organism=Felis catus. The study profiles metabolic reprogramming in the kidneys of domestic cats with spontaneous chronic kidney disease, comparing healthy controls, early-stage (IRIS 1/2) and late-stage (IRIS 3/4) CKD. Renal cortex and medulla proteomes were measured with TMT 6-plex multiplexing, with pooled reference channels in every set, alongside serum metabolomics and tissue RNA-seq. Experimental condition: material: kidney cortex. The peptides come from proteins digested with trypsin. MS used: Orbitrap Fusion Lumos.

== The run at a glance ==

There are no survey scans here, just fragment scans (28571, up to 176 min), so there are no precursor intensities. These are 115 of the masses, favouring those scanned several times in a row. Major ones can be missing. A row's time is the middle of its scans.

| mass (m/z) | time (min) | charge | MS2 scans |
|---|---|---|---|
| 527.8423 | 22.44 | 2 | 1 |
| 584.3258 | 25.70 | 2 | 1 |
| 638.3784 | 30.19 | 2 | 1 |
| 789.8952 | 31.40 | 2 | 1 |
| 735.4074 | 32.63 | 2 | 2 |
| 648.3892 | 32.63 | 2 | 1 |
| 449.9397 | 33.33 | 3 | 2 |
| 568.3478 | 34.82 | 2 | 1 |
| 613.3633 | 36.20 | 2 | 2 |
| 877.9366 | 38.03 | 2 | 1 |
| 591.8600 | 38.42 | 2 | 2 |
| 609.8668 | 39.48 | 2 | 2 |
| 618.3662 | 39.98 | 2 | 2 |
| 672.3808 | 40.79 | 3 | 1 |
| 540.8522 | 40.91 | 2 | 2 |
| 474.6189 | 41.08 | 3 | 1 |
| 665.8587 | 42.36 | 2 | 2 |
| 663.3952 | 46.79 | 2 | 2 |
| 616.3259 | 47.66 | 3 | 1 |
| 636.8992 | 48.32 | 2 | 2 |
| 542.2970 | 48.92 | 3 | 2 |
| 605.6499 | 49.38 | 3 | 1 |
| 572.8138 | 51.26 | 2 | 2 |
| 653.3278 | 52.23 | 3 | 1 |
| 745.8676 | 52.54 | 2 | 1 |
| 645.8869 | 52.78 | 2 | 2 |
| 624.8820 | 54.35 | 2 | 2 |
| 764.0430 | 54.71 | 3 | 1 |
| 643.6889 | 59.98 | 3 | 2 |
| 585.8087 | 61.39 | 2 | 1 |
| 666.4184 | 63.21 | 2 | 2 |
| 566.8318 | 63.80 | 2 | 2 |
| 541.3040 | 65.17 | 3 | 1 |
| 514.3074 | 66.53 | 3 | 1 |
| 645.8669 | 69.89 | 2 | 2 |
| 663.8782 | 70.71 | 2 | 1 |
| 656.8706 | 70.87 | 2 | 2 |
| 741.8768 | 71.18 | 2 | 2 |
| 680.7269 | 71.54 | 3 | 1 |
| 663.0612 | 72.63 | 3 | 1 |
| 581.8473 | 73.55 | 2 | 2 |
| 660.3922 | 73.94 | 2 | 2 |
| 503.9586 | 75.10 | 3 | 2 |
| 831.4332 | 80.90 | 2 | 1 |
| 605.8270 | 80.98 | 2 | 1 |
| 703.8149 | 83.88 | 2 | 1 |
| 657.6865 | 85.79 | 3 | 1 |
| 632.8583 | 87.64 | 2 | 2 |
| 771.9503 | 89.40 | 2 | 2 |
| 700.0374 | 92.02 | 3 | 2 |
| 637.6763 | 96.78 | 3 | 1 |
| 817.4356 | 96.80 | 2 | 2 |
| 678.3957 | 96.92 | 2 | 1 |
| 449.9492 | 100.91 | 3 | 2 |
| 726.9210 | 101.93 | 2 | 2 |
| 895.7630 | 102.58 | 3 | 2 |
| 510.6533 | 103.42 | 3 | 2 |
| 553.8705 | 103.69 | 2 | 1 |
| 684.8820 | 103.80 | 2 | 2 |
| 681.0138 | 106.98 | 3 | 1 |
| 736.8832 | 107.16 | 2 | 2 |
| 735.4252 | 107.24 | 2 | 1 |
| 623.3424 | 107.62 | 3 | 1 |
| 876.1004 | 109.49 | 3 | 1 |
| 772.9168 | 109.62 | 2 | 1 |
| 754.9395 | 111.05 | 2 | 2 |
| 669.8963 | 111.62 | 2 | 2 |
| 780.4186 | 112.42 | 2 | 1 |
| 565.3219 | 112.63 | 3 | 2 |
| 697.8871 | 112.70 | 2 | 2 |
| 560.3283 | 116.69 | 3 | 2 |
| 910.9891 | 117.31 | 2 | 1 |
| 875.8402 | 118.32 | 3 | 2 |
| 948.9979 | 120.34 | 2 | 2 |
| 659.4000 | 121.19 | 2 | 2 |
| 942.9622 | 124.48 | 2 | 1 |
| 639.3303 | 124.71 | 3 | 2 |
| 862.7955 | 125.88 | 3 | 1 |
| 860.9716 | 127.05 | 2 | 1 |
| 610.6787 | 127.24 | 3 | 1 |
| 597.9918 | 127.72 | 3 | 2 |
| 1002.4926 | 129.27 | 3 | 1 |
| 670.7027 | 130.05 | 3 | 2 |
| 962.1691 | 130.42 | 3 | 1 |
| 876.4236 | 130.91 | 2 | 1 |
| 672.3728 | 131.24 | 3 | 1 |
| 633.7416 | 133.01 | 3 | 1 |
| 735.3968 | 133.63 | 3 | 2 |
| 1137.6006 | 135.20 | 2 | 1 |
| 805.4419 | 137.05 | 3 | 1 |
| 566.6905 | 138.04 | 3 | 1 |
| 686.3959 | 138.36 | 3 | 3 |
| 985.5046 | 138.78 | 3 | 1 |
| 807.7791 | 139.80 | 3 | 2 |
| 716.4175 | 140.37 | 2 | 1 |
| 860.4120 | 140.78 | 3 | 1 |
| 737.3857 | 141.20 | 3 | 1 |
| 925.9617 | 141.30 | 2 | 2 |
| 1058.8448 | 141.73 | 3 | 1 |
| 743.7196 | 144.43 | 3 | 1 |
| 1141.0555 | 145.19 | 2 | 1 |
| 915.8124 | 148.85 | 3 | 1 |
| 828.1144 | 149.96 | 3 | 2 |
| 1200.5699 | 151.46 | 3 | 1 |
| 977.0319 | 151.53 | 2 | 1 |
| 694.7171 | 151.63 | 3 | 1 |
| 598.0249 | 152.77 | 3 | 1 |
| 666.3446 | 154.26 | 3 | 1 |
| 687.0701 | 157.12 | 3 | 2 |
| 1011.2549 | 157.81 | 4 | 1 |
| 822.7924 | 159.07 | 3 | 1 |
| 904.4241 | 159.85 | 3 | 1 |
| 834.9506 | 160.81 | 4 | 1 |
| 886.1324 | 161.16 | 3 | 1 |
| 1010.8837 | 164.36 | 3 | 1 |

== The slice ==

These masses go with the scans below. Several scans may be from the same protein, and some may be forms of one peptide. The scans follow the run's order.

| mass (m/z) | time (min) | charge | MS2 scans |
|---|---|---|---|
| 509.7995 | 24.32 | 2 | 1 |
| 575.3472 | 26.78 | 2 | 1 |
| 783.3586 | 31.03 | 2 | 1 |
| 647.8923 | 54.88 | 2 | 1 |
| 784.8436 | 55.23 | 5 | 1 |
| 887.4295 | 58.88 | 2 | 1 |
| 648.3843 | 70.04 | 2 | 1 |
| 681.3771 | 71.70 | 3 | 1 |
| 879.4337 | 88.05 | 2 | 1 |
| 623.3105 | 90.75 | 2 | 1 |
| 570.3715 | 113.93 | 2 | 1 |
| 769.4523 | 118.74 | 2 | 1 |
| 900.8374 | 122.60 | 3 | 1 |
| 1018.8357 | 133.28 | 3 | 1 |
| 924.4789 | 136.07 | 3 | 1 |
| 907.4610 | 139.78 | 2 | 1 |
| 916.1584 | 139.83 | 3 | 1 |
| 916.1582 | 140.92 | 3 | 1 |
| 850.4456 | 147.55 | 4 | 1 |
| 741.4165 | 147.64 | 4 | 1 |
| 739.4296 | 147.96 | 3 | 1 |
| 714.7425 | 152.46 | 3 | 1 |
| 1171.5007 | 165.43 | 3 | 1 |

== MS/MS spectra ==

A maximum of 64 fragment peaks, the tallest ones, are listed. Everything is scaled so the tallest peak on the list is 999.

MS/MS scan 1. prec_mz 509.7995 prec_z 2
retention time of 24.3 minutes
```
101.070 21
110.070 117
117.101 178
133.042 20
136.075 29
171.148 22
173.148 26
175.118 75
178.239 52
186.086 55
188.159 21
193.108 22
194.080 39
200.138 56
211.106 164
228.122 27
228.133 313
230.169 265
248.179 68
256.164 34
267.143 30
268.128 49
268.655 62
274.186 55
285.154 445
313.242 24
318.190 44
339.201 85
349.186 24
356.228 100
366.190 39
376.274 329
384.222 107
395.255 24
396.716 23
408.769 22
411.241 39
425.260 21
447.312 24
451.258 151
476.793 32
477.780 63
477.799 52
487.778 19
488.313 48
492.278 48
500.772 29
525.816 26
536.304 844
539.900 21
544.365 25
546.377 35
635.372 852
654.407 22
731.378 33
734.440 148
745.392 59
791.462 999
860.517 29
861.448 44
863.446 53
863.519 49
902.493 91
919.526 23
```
Marked peaks: 376.274 [y1 +K[+229.1629]], 536.304 [y2 +C[+57.0215]], 635.372 [y3 +V], 734.440 [y4 +V], 791.462 [y5 +G], 919.526 [y6 +Q], 228.133 [b2 +VQ], 285.154 [b3 +G], 384.222 [b4 +V], 902.493 [y6-NH3], 211.106 [b2-NH3], 267.143 [b3-H2O], 268.128 [b3-NH3], 200.138 [a2], 356.228 [a4], 186.086 [internal QG], 256.164 [internal GVV], 101.070 [Q immonium], 133.042 [C(cam) immonium], 230.169 [intact tag]
ID: VQGVVC[+57.0215]K[+229.1629] [99%]
Protein: Cytosolic fatty-acid binding proteins domain-containing protein (RBP1, A0ABI7XRT8)

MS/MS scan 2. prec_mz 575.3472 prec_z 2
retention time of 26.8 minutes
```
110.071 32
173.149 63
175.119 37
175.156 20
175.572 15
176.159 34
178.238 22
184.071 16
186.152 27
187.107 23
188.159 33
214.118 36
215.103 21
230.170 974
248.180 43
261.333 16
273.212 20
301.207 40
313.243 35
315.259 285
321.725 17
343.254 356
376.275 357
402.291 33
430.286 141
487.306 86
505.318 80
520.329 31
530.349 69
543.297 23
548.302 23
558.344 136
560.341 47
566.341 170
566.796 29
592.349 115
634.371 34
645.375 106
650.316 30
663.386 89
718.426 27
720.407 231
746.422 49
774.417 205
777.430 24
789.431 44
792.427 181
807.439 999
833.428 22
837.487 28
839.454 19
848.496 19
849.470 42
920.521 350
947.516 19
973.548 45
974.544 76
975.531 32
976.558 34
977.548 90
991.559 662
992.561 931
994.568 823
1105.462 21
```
Marked peaks: 376.275 [y1 +K[+229.1629]], 505.318 [y2 +E], 592.349 [y3 +S], 663.386 [y4 +A], 720.407 [y5 +G], 807.439 [y6 +S], 343.254 [b1 +[+229.1629]-I], 430.286 [b2 +S], 487.306 [b3 +G], 558.344 [b4 +A], 645.375 [b5 +S], 774.417 [b6 +E], 789.431 [y6-H2O], 315.259 [a1], 402.291 [a2], 530.349 [a4], 746.422 [a6], 566.341 [parent-H2O^2], 230.170 [intact tag]
ID: [+229.1629]-ISGASEK[+229.1629] [99%]
Protein: Glutamate dehydrogenase 1, mitochondrial (GLUD1, A0ABI7WMV6)

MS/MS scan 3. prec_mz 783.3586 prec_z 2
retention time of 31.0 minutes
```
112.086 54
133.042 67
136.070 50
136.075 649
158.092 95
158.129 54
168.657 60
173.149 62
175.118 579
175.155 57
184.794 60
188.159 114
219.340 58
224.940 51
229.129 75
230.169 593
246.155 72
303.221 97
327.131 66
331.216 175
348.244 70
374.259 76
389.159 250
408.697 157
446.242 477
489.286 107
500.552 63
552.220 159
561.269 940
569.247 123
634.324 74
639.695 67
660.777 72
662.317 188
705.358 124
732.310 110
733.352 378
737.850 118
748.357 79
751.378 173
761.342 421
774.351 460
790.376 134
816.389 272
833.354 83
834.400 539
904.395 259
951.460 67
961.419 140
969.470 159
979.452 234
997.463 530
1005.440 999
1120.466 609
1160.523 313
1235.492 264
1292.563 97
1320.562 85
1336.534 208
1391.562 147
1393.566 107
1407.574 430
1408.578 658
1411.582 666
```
Marked peaks: 175.118 [y1 +R], 246.155 [y2 +A], 569.247 [y4 +YC[+57.0215]], 732.310 [y5 +Y], 833.354 [y6 +T], 904.395 [y7 +A], 1005.440 [y8 +T], 1120.466 [y9 +D], 1235.492 [y10 +D], 331.216 [b1 +[+229.1629]-T], 446.242 [b2 +D], 561.269 [b3 +D], 662.317 [b4 +T], 733.352 [b5 +A], 834.400 [b6 +T], 997.463 [b7 +Y], 1160.523 [b8 +Y], 1320.562 [b9 +C[+57.0215]], 158.092 [y1-NH3], 229.129 [y2-NH3], 389.159 [y3-NH3], 552.220 [y4-NH3], 816.389 [b6-H2O], 979.452 [b7-H2O], 303.221 [a1], 634.324 [a4], 705.358 [a5], 969.470 [a7], 1292.563 [a9], 774.351 [parent-H2O^2], 327.131 [internal YY], 112.086 [R-NH3 immonium], 133.042 [C(cam) immonium], 136.075 [Y immonium], 230.169 [intact tag]
ID: [+229.1629]-TDDTATYYC[+57.0215]AR [99%]
Protein: a variant or close relative of Ig-like domain-containing protein (A0ABI7Y1J8)

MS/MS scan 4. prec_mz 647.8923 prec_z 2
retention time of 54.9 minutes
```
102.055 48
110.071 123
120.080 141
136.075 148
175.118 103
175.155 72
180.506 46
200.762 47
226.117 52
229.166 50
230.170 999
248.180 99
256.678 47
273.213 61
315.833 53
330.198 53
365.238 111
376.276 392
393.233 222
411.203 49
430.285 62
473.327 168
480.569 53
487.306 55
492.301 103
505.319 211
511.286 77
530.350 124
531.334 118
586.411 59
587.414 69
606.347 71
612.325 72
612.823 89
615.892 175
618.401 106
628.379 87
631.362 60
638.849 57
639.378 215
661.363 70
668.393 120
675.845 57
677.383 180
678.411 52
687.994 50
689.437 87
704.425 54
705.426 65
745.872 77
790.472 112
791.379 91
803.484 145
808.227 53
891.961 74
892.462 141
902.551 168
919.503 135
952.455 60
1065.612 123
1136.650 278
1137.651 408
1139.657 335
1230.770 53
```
Marked peaks: 376.276 [y1 +K[+229.1629]], 505.319 [y2 +E], 618.401 [y3 +I], 689.437 [y4 +A], 803.484 [y5 +N], 902.551 [y6 +V], 393.233 [b1 +[+229.1629]-Y], 492.301 [b2 +V], 606.347 [b3 +N], 677.383 [b4 +A], 790.472 [b5 +I], 919.503 [b6 +E], 487.306 [y2-H2O], 365.238 [a1], 639.378 [parent-NH3^2], 102.055 [E immonium], 136.075 [Y immonium], 230.170 [intact tag]
ID: [+229.1629]-YVNAIEK[+229.1629] [99%]
Protein: Glutamate dehydrogenase 1, mitochondrial (GLUD1, A0ABI7WMV6)

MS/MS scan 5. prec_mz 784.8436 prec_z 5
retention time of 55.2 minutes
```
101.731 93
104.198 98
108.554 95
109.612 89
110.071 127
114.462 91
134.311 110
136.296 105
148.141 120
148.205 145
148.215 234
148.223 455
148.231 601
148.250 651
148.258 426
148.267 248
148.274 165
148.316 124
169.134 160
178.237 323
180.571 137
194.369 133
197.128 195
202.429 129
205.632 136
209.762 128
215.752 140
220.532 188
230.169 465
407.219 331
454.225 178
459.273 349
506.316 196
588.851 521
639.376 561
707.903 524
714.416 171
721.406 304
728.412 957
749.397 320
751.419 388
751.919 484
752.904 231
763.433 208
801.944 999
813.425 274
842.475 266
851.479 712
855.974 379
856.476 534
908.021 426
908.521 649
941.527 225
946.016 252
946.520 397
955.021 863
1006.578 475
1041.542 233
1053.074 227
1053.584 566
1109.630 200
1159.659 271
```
Marked peaks: 588.851 [y6^2], 639.376 [y7^2 +T], 707.903 [y8^2 +H], 751.419 [y9^2 +S], 801.944 [y10^2 +T], 851.479 [y11^2 +V], 908.021 [y12^2 +I], 721.406 [y28^5], 459.273 [b3 +[+229.1629]-SAA], 813.425 [b6 +PQE], 1041.542 [b8 +LN[+0.9840]], 728.412 [b10^2 +GK[+229.1629]], 855.974 [b13^2 +PAS], 955.021 [b15^2 +PT], 1053.074 [b17^2 +PV], 1109.630 [b18^2 +I], 1159.659 [y6-NH3], 842.475 [y11-H2O^2], 946.016 [b15-H2O^2], 169.134 [internal PV-CO], 197.128 [internal PV], 454.225 [internal PASPT], 110.071 [H immonium], 230.169 [intact tag], 751.919 [y9^2 13C], 856.476 [b13^2 13C], 908.521 [y12^2 13C], 946.520 [b15-H2O^2 13C], 1053.584 [b17^2 13C]
ID: [+229.1629]-SAAPQELN[+0.9840]GK[+229.1629]PASPTPVIVTSHTANK[+229.1629]EEK[+229.1629] picked at isotope +1 [90%]
Protein: Coatomer subunit beta' (COPB2, A0ABI7XSD1)

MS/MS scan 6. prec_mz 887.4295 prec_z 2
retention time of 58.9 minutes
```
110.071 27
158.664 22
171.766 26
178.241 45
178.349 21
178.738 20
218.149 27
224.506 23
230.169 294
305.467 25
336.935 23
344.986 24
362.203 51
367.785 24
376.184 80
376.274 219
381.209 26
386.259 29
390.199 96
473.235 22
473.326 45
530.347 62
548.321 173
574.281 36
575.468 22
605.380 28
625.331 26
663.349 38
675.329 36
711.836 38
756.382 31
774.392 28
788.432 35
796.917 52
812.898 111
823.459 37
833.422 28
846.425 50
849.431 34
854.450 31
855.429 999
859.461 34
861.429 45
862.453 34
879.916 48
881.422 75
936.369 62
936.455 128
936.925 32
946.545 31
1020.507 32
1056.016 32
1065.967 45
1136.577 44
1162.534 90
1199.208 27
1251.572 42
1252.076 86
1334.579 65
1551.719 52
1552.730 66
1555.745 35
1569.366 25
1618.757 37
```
Marked peaks: 376.274 [y1 +K[+229.1629]], 548.321 [y3 +GD], 663.349 [y4 +D], 849.431 [y5 +W], 936.455 [y6 +S], 1136.577 [y8 +TV], 390.199 [b1 +[+229.1629]-C[+57.0215]], 473.235 [b2-CH4SO], 574.281 [b3-CH4SO], 675.329 [b4-CH4SO], 774.392 [b5-CH4SO], 861.429 [b6-CH4SO], 1162.534 [b8-CH4SO], 1334.579 [b10-CH4SO], 362.203 [a1], 855.429 [parent-CH4SO^2], 230.169 [intact tag]
ID: [+229.1629]-C[+57.0215]M[+15.9949]TTVSWDGDK[+229.1629] [99%]
Protein: Cytosolic fatty-acid binding proteins domain-containing protein (RBP1, A0ABI7XRT8)

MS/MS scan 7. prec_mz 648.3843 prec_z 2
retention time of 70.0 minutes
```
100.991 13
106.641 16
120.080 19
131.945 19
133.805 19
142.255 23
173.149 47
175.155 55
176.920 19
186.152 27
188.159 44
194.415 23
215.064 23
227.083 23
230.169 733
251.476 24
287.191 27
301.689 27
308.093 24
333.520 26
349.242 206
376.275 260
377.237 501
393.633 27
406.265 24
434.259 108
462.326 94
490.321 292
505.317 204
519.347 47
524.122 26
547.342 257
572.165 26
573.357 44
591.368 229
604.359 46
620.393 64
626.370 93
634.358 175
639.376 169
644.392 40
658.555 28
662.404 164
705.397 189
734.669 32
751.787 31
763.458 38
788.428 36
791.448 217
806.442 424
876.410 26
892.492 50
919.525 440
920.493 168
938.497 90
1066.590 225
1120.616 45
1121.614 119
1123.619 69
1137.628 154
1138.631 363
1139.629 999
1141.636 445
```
Marked peaks: 376.275 [y1 +K[+229.1629]], 505.317 [y2 +E], 634.358 [y3 +E], 705.397 [y4 +A], 806.442 [y5 +T], 919.525 [y6 +L], 377.237 [b1 +[+229.1629]-F], 490.321 [b2 +L], 591.368 [b3 +T], 662.404 [b4 +A], 791.448 [b5 +E], 920.493 [b6 +E], 788.428 [y5-H2O], 573.357 [b3-H2O], 644.392 [b4-H2O], 349.242 [a1], 462.326 [a2], 892.492 [a6], 639.376 [parent-H2O^2], 120.080 [F immonium], 230.169 [intact tag]
ID: [+229.1629]-FLTAEEK[+229.1629] [99%]
Protein: Hemoglobin subunit beta-A/B (HBB, P07412) (or a close relative)

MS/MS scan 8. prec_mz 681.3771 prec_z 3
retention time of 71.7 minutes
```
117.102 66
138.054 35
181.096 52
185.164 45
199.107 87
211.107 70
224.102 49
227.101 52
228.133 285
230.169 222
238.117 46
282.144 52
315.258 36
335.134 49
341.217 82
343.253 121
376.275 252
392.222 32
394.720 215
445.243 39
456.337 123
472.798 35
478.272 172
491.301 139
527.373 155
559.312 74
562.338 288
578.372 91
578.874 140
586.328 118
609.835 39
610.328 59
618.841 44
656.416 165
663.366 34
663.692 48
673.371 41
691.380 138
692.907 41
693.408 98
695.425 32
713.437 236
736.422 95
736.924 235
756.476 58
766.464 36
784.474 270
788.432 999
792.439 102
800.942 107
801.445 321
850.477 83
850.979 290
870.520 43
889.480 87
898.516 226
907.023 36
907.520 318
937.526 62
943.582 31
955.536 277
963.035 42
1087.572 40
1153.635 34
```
Marked peaks: 376.275 [y1 +K[+229.1629]], 491.301 [y2 +D], 562.338 [y3 +A], 691.380 [y4 +E], 788.432 [y5 +P], 394.720 [y5^2], 889.480 [y6 +T], 445.243 [y6^2], 1087.572 [y8 +PT], 343.253 [b1 +[+229.1629]-I], 456.337 [b2 +I], 527.373 [b3 +A], 656.416 [b4 +E], 713.437 [b5 +G], 784.474 [b6 +A], 898.516 [b7 +N], 955.536 [b8 +G], 1153.635 [b10 +PT], 673.371 [y4-H2O], 695.425 [b5-H2O], 766.464 [b6-H2O], 937.526 [b8-H2O], 315.258 [a1], 756.476 [a6], 870.520 [a7], 181.096 [internal PT-H2O], 199.107 [internal PT], 227.101 [internal PE], 230.169 [intact tag]
ID: [+229.1629]-IIAEGANGPTTPEADK[+229.1629] [99%]
Protein: Glutamate dehydrogenase 1, mitochondrial (GLUD1, A0ABI7WMV6)

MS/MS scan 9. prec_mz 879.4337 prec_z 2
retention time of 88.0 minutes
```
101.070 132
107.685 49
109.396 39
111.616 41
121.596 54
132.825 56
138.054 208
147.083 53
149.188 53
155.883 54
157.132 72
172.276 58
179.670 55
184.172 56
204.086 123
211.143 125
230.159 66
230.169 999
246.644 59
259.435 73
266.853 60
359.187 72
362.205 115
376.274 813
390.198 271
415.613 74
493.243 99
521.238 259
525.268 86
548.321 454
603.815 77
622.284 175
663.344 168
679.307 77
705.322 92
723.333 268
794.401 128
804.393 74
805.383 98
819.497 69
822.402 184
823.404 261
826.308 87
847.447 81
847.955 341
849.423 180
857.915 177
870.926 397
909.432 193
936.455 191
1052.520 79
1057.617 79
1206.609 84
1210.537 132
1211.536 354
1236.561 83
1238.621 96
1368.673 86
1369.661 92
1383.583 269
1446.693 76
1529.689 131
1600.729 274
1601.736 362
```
Relative to scan 6, the neutral mass is about 15.99 Da lighter. Recurring here: scan 6's b1, y1, y3, y4, y5 and y6.
Marked peaks: 376.274 [y1 +K[+229.1629]], 548.321 [y3 +GD], 663.344 [y4 +D], 849.423 [y5 +W], 936.455 [y6 +S], 390.198 [b1 +[+229.1629]-C[+57.0215]], 521.238 [b2 +M], 622.284 [b3 +T], 723.333 [b4 +T], 822.402 [b5 +V], 909.432 [b6 +S], 1210.537 [b8 +WD], 705.322 [b4-H2O], 804.393 [b5-H2O], 362.205 [a1], 493.243 [a2], 794.401 [a5], 230.169 [intact tag]
ID: [+229.1629]-C[+57.0215]MTTVSWDGDK[+229.1629] [99%]
Protein: Cytosolic fatty-acid binding proteins domain-containing protein (RBP1, A0ABI7XRT8)

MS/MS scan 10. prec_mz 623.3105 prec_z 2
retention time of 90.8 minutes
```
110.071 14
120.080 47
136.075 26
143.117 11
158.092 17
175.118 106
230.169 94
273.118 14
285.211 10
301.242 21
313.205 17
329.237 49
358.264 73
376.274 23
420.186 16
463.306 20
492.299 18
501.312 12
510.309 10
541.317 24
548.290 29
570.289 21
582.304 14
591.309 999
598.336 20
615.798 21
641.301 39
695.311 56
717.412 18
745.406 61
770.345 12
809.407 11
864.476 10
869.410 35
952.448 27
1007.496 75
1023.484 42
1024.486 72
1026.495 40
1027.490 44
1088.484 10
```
Marked peaks: 175.118 [y1 +R], 641.301 [y5], 770.345 [y6 +E], 869.410 [y7 +V], 809.407 [b5], 158.092 [y1-NH3], 273.118 [y2-NH3], 420.186 [y3-NH3], 541.317 [b3-CH4SO], 598.336 [b4-CH4SO], 745.406 [b5-CH4SO], 1007.496 [b7-CH4SO], 591.309 [parent-CH4SO^2], 120.080 [F immonium], 230.169 [intact tag]
ID: [+229.1629]-M[+15.9949]VEGFFDR [90%]
Protein: Glutamate dehydrogenase 1, mitochondrial (GLUD1, A0ABI7WMV6)

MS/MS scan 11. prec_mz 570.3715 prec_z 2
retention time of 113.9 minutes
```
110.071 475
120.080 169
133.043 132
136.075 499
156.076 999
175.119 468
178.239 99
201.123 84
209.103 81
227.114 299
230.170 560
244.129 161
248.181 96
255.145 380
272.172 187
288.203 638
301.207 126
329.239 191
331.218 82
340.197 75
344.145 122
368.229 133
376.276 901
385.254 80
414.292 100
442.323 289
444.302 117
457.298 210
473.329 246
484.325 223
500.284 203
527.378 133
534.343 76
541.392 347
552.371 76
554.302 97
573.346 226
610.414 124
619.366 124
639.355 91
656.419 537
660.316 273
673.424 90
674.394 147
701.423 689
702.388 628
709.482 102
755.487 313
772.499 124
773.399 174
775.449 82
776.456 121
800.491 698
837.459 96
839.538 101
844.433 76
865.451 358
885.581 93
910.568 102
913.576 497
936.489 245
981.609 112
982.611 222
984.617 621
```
Marked peaks: 175.119 [y1 +R], 288.203 [y2 +L], 385.254 [y3 +P], 484.325 [y4 +V], 839.538 [y7 +LLE], 301.207 [b1 +[+229.1629]-A], 414.292 [b2 +L], 527.378 [b3 +L], 656.419 [b4 +E], 755.487 [b5 +V], 368.229 [y3-NH3], 230.170 [intact tag]
ID: [+229.1629]-ALLEVPLR [99%]
Protein: Latent-transforming growth factor beta-binding protein 2 (LTBP2, A0A140CWF2)

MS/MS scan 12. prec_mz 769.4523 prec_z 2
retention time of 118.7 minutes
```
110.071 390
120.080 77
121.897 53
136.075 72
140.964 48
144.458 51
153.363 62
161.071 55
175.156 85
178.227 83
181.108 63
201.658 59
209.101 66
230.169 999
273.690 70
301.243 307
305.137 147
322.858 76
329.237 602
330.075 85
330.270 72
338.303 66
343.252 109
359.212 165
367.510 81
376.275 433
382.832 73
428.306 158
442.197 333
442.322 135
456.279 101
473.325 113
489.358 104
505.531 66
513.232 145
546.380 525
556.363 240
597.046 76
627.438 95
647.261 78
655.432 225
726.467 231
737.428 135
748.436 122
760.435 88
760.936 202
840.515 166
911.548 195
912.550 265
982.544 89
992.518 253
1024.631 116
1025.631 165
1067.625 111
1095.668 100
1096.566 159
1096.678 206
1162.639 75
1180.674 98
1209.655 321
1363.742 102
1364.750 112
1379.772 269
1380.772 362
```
Marked peaks: 376.275 [y1 +K[+229.1629]], 489.358 [y2 +L], 546.380 [y3 +G], 748.436 [y5 +SD], 982.544 [y7 +SF], 1096.566 [y8 +N], 1209.655 [y9 +L], 329.237 [b1 +[+229.1629]-V], 442.322 [b2 +L], 556.363 [b3 +N], 992.518 [b7], 1162.639 [b9 +GL], 301.243 [a1], 760.435 [parent-H2O^2], 760.936 [parent-NH3^2], 120.080 [F immonium], 230.169 [intact tag]
ID: [+229.1629]-VLNSFSDGLK[+229.1629] [99%]
Protein: Hemoglobin subunit beta-A/B (HBB, P07412) (or a close relative)

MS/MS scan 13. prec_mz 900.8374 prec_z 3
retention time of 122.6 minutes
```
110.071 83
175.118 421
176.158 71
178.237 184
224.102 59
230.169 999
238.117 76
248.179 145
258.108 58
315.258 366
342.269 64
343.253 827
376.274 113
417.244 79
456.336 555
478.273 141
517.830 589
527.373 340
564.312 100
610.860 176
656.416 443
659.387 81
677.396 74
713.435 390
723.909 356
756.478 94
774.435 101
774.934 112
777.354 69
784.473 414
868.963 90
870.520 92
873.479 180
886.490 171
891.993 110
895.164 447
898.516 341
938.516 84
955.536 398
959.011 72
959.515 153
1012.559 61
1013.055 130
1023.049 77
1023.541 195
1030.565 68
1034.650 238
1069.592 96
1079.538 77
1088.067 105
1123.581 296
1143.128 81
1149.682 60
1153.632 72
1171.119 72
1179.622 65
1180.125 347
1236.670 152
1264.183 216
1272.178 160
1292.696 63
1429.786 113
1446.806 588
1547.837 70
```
Compared with scan 8, this peptide measures about 658.38 Da heavier. Shared peaks include scan 8's b2, b3, b4, b5, b6, b7, b8 and b10. Shifted by that mass, divided by the ion's charge: scan 8's y1 to 1034.650 (y6 here), y2 to 1149.682 (y7 here), y5 to 1446.806 (y10 here), y5^2 to 723.909 (y10^2 here), y6^2 to 774.435 (y11^2 here).
Marked peaks: 175.118 [y1 +R], 417.244 [y3 +LE], 564.312 [y4 +F], 677.396 [y5 +I], 1034.650 [y6 +K[+229.1629]], 517.830 [y6^2], 1149.682 [y7 +D], 610.860 [y8^2 +A], 1446.806 [y10 +PE], 723.909 [y10^2], 774.435 [y11^2 +T], 873.479 [y13^2 +PT], 959.011 [y15^2 +NG], 1023.049 [y17^2 +GA], 1179.622 [y20^2 +IAE], 343.253 [b1 +[+229.1629]-I], 456.336 [b2 +I], 527.373 [b3 +A], 656.416 [b4 +E], 713.435 [b5 +G], 784.473 [b6 +A], 898.516 [b7 +N], 955.536 [b8 +G], 1153.632 [b10 +PT], 1012.559 [b16^2], 659.387 [y5-H2O], 1429.786 [y10-NH3], 1171.119 [y20-NH3^2], 938.516 [b8-NH3], 1236.670 [b11-H2O], 315.258 [a1], 756.478 [a6], 870.520 [a7], 895.164 [parent-NH3^3], 258.108 [internal AEG], 230.169 [intact tag], 774.934 [y11^2 13C], 959.515 [y15^2 13C], 1013.055 [b16^2 13C]
ID: [+229.1629]-IIAEGANGPTTPEADK[+229.1629]IFLER [99%]
Protein: Glutamate dehydrogenase 1, mitochondrial (GLUD1, A0ABI7WMV6)

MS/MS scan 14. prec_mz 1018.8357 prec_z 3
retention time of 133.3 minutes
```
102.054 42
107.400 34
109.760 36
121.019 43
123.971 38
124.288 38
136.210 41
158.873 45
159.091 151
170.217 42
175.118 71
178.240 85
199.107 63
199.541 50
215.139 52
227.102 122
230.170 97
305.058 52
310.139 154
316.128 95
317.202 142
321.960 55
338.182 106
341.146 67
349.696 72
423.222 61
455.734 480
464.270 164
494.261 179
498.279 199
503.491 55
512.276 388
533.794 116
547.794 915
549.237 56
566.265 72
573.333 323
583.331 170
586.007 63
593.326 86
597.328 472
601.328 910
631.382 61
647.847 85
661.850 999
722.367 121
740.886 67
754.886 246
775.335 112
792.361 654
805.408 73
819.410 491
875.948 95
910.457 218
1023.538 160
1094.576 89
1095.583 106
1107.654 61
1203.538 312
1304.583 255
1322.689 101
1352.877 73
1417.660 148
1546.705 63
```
Marked peaks: 175.118 [y1 +R], 338.182 [y2 +Y], 566.265 [y4 +NN], 792.361 [y6 +PE], 1203.538 [y10], 1304.583 [y11 +T], 1417.660 [y12 +I], 1546.705 [y13 +E], 317.202 [b1 +[+229.1629]-S], 464.270 [b2 +F], 601.328 [b3 +H], 349.696 [b4^2 +P], 910.457 [b6 +PD], 455.734 [b6^2], 1023.538 [b7 +I], 512.276 [b7^2], 1094.576 [b8 +A], 547.794 [b8^2], 597.328 [b9^2 +V], 1322.689 [b10 +E], 661.850 [b10^2], 754.886 [b11^2 +W], 819.410 [b12^2 +E], 875.948 [b13^2 +I], 549.237 [y4-NH3], 775.335 [y6-NH3], 573.333 [a3], 199.107 [internal PE-CO], 215.139 [internal IT], 227.102 [internal PE], 310.139 [internal PPD], 316.128 [internal EW], 341.146 [internal PEN], 423.222 [internal PPDI], 494.261 [internal PPDIA], 593.326 [internal PPDIAV], 102.054 [E immonium], 159.091 [W immonium], 230.170 [intact tag], 1095.583 [b8 13C]
ID: [+229.1629]-SFHPPDIAVEWEITGQPEPENNYR [99%]
Protein: a variant or close relative of Ig-like domain-containing protein (A0ABI7Y1J8)

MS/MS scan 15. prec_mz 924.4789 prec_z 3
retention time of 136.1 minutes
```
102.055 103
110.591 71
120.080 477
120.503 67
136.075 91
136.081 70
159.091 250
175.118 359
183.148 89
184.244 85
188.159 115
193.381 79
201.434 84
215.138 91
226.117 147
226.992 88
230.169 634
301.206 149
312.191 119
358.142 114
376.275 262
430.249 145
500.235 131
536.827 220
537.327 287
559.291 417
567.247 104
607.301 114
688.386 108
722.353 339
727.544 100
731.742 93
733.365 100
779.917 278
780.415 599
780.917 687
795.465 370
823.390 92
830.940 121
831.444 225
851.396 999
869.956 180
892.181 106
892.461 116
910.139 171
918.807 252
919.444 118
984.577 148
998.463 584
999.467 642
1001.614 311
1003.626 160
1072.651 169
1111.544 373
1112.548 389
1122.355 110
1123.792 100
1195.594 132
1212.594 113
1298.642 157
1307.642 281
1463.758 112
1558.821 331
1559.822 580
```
Marked peaks: 175.118 [y1 +R], 1001.614 [y7], 1072.651 [y8 +A], 536.827 [y8^2], 1558.821 [y12], 779.917 [y12^2], 301.206 [b1 +[+229.1629]-A], 430.249 [b2 +E], 559.291 [b3 +E], 722.353 [b4 +Y], 851.396 [b5 +E], 998.463 [b6 +F], 1111.544 [b7 +L], 1212.594 [b8 +T], 1298.642 [b19^2], 984.577 [y7-NH3], 215.138 [internal LT], 312.191 [internal LTP], 358.142 [internal PME], 102.055 [E immonium], 120.080 [F immonium], 136.075 [Y immonium], 230.169 [intact tag], 537.327 [y8^2 13C], 780.415 [y12^2 13C], 780.917 [y12^2 13C2], 999.467 [b6 13C], 1112.548 [b7 13C], 1559.822 [y12 13C]
ID: [+229.1629]-AEEYEFLTPMEEAPK[+229.1629]GMLAR picked at isotope +1 [99%]
Protein: Rho GDP-dissociation inhibitor 1 (ARHGDIA, A0ABI7YR66)

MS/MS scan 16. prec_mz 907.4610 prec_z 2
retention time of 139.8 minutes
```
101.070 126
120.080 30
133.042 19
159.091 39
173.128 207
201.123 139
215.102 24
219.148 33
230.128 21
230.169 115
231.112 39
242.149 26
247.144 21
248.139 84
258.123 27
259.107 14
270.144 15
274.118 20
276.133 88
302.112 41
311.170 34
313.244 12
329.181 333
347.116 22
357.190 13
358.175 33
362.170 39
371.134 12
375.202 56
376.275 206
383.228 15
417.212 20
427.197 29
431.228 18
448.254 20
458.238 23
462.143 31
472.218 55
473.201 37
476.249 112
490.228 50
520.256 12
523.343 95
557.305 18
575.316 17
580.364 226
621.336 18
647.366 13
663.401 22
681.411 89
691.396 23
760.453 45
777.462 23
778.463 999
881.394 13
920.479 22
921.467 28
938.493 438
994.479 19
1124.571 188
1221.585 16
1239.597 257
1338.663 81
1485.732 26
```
Marked peaks: nothing assigned
ID: none found

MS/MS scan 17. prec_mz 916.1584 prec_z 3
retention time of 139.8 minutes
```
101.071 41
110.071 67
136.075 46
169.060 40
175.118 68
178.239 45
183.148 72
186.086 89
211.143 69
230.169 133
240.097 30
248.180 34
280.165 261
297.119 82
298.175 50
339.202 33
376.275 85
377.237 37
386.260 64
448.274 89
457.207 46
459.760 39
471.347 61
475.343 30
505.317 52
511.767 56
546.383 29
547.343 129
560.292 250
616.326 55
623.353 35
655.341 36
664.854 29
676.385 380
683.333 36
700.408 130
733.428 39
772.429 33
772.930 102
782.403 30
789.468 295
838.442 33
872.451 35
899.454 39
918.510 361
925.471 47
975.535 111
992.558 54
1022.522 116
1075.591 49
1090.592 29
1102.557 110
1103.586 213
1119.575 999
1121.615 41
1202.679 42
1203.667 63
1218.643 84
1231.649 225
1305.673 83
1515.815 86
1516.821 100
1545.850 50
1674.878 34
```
Marked peaks: 175.118 [y1 +R], 623.353 [y5], 838.442 [y7 +TN], 925.471 [y8 +S], 1022.522 [y9 +P], 511.767 [y9^2], 1119.575 [y10 +P], 560.292 [y10^2], 1218.643 [y11 +V], 1305.673 [y12 +S], 1515.815 [y14 +PL], 377.237 [b1 +[+229.1629]-F], 448.274 [b2 +A], 547.343 [b3 +V], 676.385 [b4 +E], 789.468 [b5 +L], 918.510 [b6 +E], 975.535 [b7 +G], 1103.586 [b8 +Q], 1231.649 [b9 +Q], 1102.557 [y10-NH3], 1075.591 [a8], 183.148 [internal PL-CO], 186.086 [internal GQ], 211.143 [internal PL], 280.165 [internal PLS-H2O], 298.175 [internal PLS], 339.202 [internal QPL], 101.071 [Q immonium], 136.075 [Y immonium], 230.169 [intact tag], 1516.821 [y14 13C]
ID: [+229.1629]-FAVELEGQQPLSVPPSTNSVVYR [99%]
Protein: Multifunctional fusion protein (ALDH4A1, A0ABI7YPM2)

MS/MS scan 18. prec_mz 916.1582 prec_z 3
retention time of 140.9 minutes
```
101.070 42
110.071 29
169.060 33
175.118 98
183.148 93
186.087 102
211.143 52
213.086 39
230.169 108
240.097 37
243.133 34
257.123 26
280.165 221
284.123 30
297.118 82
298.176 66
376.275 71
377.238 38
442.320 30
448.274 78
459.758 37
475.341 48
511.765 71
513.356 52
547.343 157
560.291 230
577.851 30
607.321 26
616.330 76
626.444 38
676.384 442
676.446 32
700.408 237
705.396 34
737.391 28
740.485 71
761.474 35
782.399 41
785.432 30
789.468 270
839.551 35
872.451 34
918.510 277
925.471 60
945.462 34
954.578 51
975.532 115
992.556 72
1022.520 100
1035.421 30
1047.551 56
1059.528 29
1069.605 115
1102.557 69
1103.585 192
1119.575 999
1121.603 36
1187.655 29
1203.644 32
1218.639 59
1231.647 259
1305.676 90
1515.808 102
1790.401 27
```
Same precursor as scan 17. The peaks in common include that scan's y8, y9, y9^2, y10, y10^2, y11, y12 and y14.
Marked peaks: 175.118 [y1 +R], 737.391 [y6], 925.471 [y8 +ST], 1022.520 [y9 +P], 511.765 [y9^2], 1119.575 [y10 +P], 560.291 [y10^2], 1218.639 [y11 +V], 1305.676 [y12 +S], 1515.808 [y14 +PL], 377.238 [b1 +[+229.1629]-F], 448.274 [b2 +A], 547.343 [b3 +V], 676.384 [b4 +E], 789.468 [b5 +L], 918.510 [b6 +E], 975.532 [b7 +G], 1103.585 [b8 +Q], 1231.647 [b9 +Q], 1102.557 [y10-NH3], 761.474 [a5], 183.148 [internal PL-CO], 186.087 [internal GQ], 211.143 [internal PL], 243.133 [internal EL], 257.123 [internal QQ], 280.165 [internal PLS-H2O], 298.176 [internal PLS], 101.070 [Q immonium], 230.169 [intact tag]
ID: [+229.1629]-FAVELEGQQPLSVPPSTNSVVYR [99%]
Protein: Multifunctional fusion protein (ALDH4A1, A0ABI7YPM2)

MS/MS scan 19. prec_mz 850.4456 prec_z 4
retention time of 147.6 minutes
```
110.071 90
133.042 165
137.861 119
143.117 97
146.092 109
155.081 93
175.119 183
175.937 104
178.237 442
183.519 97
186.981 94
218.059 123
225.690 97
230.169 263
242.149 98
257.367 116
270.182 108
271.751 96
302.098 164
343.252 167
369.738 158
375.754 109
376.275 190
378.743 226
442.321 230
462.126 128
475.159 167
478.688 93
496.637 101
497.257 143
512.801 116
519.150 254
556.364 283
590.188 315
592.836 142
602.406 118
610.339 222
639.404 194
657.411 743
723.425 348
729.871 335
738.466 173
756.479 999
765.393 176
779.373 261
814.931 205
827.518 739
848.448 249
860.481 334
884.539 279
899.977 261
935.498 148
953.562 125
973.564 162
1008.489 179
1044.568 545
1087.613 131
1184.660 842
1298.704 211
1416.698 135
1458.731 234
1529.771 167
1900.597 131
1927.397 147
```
Marked peaks: 175.119 [y1 +R], 497.257 [y4 +QGH], 610.339 [y5 +L], 723.425 [y6 +L], 860.481 [y7 +H], 973.564 [y8 +L], 1087.613 [y9 +N], 1184.660 [y10 +P], 592.836 [y10^2], 1298.704 [y11 +N], 1458.731 [y12 +C[+57.0215]], 729.871 [y12^2], 765.393 [y13^2 +A], 814.931 [y14^2 +V], 899.977 [y16^2 +GL], 935.498 [y17^2 +A], 343.252 [b1 +[+229.1629]-L], 442.321 [b2 +V], 556.364 [b3 +N], 657.411 [b4 +T], 756.479 [b5 +V], 827.518 [b6 +A], 884.539 [b7 +G], 1044.568 [b8 +C[+57.0215]], 1416.698 [b12], 1529.771 [b13 +L], 639.404 [b4-H2O], 738.466 [b5-H2O], 218.059 [internal GC[+57.0215]], 242.149 [internal LQ], 270.182 [internal GLV], 302.098 [internal ADD], 462.126 [internal C[+57.0215]ADD], 110.071 [H immonium], 133.042 [C(cam) immonium], 230.169 [intact tag]
ID: [+229.1629]-LVNTVAGC[+57.0215]ADDALAGLVAC[+57.0215]NPNLHLLQGHR [99%]
Protein: Triokinase/FMN cyclase (TKFC, A0ABI8ABE6)

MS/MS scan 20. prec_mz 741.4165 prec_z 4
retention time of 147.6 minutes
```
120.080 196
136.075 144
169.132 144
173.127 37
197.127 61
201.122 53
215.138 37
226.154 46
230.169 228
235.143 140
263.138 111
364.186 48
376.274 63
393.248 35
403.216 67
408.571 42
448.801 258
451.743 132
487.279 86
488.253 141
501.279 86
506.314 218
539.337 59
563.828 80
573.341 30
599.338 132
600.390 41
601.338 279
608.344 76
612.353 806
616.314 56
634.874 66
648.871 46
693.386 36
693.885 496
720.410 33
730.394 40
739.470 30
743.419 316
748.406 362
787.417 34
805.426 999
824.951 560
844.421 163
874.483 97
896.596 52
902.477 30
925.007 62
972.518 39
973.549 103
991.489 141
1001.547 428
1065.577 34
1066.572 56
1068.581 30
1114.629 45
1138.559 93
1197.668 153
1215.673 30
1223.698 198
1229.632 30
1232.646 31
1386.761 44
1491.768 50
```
Marked peaks: 376.274 [y1 +K[+229.1629]], 539.337 [y2 +Y], 896.596 [y3 +K[+229.1629]], 448.801 [y3^2], 506.314 [y4^2 +D], 563.828 [y5^2 +D], 1223.698 [y6 +P], 612.353 [y6^2], 408.571 [y6^3], 1386.761 [y7 +Y], 693.885 [y7^2], 743.419 [y8^2 +V], 824.951 [y9^2 +Y], 874.483 [y10^2 +V], 925.007 [y11^2 +T], 488.253 [b2 +[+229.1629]-EE], 601.338 [b3 +I], 748.406 [b4 +F], 805.426 [b5 +G], 902.477 [b6 +P], 1001.547 [b7 +V], 1114.629 [b8 +L], 1215.673 [b9 +T], 730.394 [b4-H2O], 787.417 [b5-H2O], 1197.668 [b9-H2O], 573.341 [a3], 720.410 [a4], 973.549 [a7], 169.132 [internal PV-CO], 173.127 [internal TV-CO], 197.127 [internal PV], 201.122 [internal TV], 215.138 [internal LT], 235.143 [internal VY-CO], 263.138 [internal VY], 364.186 [internal TVY], 120.080 [F immonium], 136.075 [Y immonium], 230.169 [intact tag]
ID: [+229.1629]-EEIFGPVLTVYVYPDDK[+229.1629]YK[+229.1629] [99%]
Protein: Multifunctional fusion protein (ALDH4A1, A0ABI7YPM2)

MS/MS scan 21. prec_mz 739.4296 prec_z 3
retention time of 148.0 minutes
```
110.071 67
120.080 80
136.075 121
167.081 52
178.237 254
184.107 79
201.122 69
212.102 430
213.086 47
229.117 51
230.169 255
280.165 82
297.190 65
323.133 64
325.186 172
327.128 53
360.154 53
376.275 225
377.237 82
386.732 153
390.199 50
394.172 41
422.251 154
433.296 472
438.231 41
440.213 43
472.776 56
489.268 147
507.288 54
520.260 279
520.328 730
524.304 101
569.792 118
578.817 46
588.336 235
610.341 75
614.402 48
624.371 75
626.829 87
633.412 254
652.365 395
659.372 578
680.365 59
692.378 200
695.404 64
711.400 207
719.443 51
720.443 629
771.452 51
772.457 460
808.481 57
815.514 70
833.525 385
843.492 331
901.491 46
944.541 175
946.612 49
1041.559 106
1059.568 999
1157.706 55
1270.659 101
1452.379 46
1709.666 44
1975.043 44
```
Marked peaks: 376.275 [y1 +K[+229.1629]], 433.296 [y2 +G], 520.328 [y3 +S], 633.412 [y4 +L], 720.443 [y5 +S], 833.525 [y6 +L], 946.612 [y7 +I], 1157.706 [y9 +PN], 390.199 [b1 +[+229.1629]-C[+57.0215]], 489.268 [b2 +V], 588.336 [b3 +V], 659.372 [b4 +A], 772.457 [b5 +L], 843.492 [b6 +A], 944.541 [b7 +T], 1059.568 [b8 +D], 1270.659 [b10 +PN], 815.514 [y6-H2O], 1041.559 [b8-H2O], 184.107 [internal PN-CO], 201.122 [internal LS], 212.102 [internal PN], 213.086 [internal DP], 325.186 [internal PNI], 327.128 [internal DPN], 440.213 [internal DPNI], 230.169 [intact tag]
ID: [+229.1629]-C[+57.0215]VVALATDPNILSLSGK[+229.1629] [99%]
Protein: Dehydrogenase/reductase 1 (DHRS1, A0ABI8A5J3)

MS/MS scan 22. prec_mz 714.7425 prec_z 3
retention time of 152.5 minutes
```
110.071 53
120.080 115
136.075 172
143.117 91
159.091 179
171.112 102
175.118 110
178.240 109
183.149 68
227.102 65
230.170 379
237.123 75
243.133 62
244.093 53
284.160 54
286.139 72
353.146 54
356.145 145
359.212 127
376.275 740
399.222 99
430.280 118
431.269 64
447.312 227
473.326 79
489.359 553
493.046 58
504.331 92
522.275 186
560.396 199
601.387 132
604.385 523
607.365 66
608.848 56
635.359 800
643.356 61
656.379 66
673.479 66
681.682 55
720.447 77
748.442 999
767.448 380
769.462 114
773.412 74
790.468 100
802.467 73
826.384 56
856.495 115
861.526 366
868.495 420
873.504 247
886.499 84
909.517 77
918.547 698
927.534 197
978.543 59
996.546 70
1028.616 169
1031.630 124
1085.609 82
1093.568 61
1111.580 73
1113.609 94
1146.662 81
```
Marked peaks: 376.275 [y1 +K[+229.1629]], 489.359 [y2 +L], 604.385 [y3 +D], 767.448 [y4 +Y], 868.495 [y5 +T], 996.546 [y7 +GA], 1111.580 [y8 +D], 359.212 [b1 +[+229.1629]-E], 522.275 [b2 +Y], 635.359 [b3 +L], 748.442 [b4 +I], 861.526 [b5 +L], 918.547 [b6 +G], 1031.630 [b7 +L], 1146.662 [b8 +D], 978.543 [y7-H2O], 1093.568 [y8-H2O], 802.467 [y13-NH3^2], 607.365 [a3], 720.447 [a4], 143.117 [internal LG-CO], 171.112 [internal LG], 244.093 [internal DGA], 286.139 [internal GLD], 399.222 [internal LGLD], 136.075 [Y immonium], 230.170 [intact tag]
ID: [+229.1629]-EYLILGLDGATYDLK[+229.1629] [99%]
Protein: C4a anaphylatoxin (A0ABI7YU38)

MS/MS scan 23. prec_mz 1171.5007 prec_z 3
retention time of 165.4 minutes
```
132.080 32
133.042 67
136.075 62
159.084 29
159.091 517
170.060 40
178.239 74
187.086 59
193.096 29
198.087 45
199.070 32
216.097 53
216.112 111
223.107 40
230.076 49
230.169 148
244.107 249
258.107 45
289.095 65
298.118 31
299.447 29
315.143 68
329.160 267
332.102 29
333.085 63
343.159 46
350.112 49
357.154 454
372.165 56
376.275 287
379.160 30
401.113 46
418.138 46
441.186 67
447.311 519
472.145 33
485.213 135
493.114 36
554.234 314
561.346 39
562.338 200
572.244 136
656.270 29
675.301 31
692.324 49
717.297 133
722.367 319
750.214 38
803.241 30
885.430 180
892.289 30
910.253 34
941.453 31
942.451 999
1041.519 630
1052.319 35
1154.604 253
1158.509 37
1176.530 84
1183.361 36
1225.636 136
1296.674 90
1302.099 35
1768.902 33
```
Marked peaks: 376.275 [y1 +K[+229.1629]], 447.311 [y2 +A], 562.338 [y3 +D], 722.367 [y4 +C[+57.0215]], 885.430 [y5 +Y], 942.451 [y6 +G], 1041.519 [y7 +V], 1154.604 [y8 +I], 1225.636 [y9 +A], 1296.674 [y10 +A], 357.154 [b3 +[+42.0106]-AGW], 485.213 [b4 +Q], 572.244 [b5 +S], 1176.530 [b10], 554.234 [b5-H2O], 717.297 [b6-H2O], 1158.509 [b10-H2O], 329.160 [a3], 198.087 [internal QS-H2O], 216.097 [internal QS], 216.112 [internal GW-CO], 230.076 [internal DN], 244.107 [internal GW], 258.107 [internal QE], 289.095 [internal C[+57.0215]Q], 315.143 [internal WQ], 333.085 [internal C[+57.0215]DG], 343.159 [internal DNL], 372.165 [internal GWQ], 379.160 [internal QSY], 418.138 [internal C[+57.0215]QE], 493.114 [internal C[+57.0215]DGC[+57.0215]], 133.042 [C(cam) immonium], 136.075 [Y immonium], 159.091 [W immonium], 230.169 [intact tag]
ID: [+42.0106]-AGWQSYVDNLMC[+57.0215]DGC[+57.0215]C[+57.0215]QEAAIVGYC[+57.0215]DAK[+229.1629] [99%]
Protein: Profilin (PFN2, A0ABI7Y551)

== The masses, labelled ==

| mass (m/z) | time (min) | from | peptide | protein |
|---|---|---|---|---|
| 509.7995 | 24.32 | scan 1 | VQGVVC[+57.0215]K[+229.1629] | RBP1 |
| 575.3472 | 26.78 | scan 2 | [+229.1629]-ISGASEK[+229.1629] | GLUD1 |
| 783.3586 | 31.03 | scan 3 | [+229.1629]-TDDTATYYC[+57.0215]AR | a variant or close relative of Ig-like domain-containing protein (A0ABI7Y1J8) |
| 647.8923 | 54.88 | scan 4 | [+229.1629]-YVNAIEK[+229.1629] | GLUD1 |
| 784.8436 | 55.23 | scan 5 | [+229.1629]-SAAPQELN[+0.9840]GK[+229.1629]PASPTPVIVTSHTANK[+229.1629]EEK[+229.1629] picked at isotope +1 | COPB2 |
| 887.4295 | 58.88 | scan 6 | [+229.1629]-C[+57.0215]M[+15.9949]TTVSWDGDK[+229.1629] | RBP1 |
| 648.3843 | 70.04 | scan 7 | [+229.1629]-FLTAEEK[+229.1629] | HBB (or a close relative) |
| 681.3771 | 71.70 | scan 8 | [+229.1629]-IIAEGANGPTTPEADK[+229.1629] | GLUD1 |
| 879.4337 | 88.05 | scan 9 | [+229.1629]-C[+57.0215]MTTVSWDGDK[+229.1629] | RBP1 |
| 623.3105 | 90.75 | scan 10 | [+229.1629]-M[+15.9949]VEGFFDR | GLUD1 |
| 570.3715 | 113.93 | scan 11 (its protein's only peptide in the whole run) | [+229.1629]-ALLEVPLR | LTBP2 (rests on one peptide) |
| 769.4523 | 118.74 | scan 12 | [+229.1629]-VLNSFSDGLK[+229.1629] | HBB (or a close relative) |
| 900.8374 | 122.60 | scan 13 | [+229.1629]-IIAEGANGPTTPEADK[+229.1629]IFLER | GLUD1 |
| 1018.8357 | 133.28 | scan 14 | [+229.1629]-SFHPPDIAVEWEITGQPEPENNYR | a variant or close relative of Ig-like domain-containing protein (A0ABI7Y1J8) |
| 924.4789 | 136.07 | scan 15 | [+229.1629]-AEEYEFLTPMEEAPK[+229.1629]GMLAR picked at isotope +1 | ARHGDIA |
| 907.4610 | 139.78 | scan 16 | unlabelled | - |
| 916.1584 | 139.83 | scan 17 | [+229.1629]-FAVELEGQQPLSVPPSTNSVVYR | ALDH4A1 |
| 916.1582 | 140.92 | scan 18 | [+229.1629]-FAVELEGQQPLSVPPSTNSVVYR | ALDH4A1 |
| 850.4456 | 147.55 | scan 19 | [+229.1629]-LVNTVAGC[+57.0215]ADDALAGLVAC[+57.0215]NPNLHLLQGHR | TKFC |
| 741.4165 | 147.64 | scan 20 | [+229.1629]-EEIFGPVLTVYVYPDDK[+229.1629]YK[+229.1629] | ALDH4A1 |
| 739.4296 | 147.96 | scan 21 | [+229.1629]-C[+57.0215]VVALATDPNILSLSGK[+229.1629] | DHRS1 |
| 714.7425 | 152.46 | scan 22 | [+229.1629]-EYLILGLDGATYDLK[+229.1629] | C4a anaphylatoxin (A0ABI7YU38) |
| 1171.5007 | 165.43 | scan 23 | [+42.0106]-AGWQSYVDNLMC[+57.0215]DGC[+57.0215]C[+57.0215]QEAAIVGYC[+57.0215]DAK[+229.1629] | PFN2 |

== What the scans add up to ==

- Scans 1, 6 and 9: 2 peptides of Cytosolic fatty-acid binding proteins domain-containing protein (RBP1, A0ABI7XRT8). These scans cover residues 83-93 and 122-128 of its 135 residues.
- Scans 2, 4, 8, 10 and 13: 5 peptides of Glutamate dehydrogenase 1, mitochondrial (GLUD1, A0ABI7WMV6). These scans cover residues 76-83, 407-427, 504-510 and 546-552 of its 565 residues.
- Scans 3 and 14: 2 peptides of Ig-like domain-containing protein (A0ABI7Y1J8) or of its close relatives.
- Scans 7 and 12: 2 peptides of Hemoglobin subunit beta-A/B (HBB, P07412). These scans cover residues 2-8 and 67-76 of its 146 residues.
- Scans 17, 18 and 20: 2 peptides of Multifunctional fusion protein (ALDH4A1, A0ABI7YPM2). These scans cover residues 176-198 and 446-464 of its 607 residues.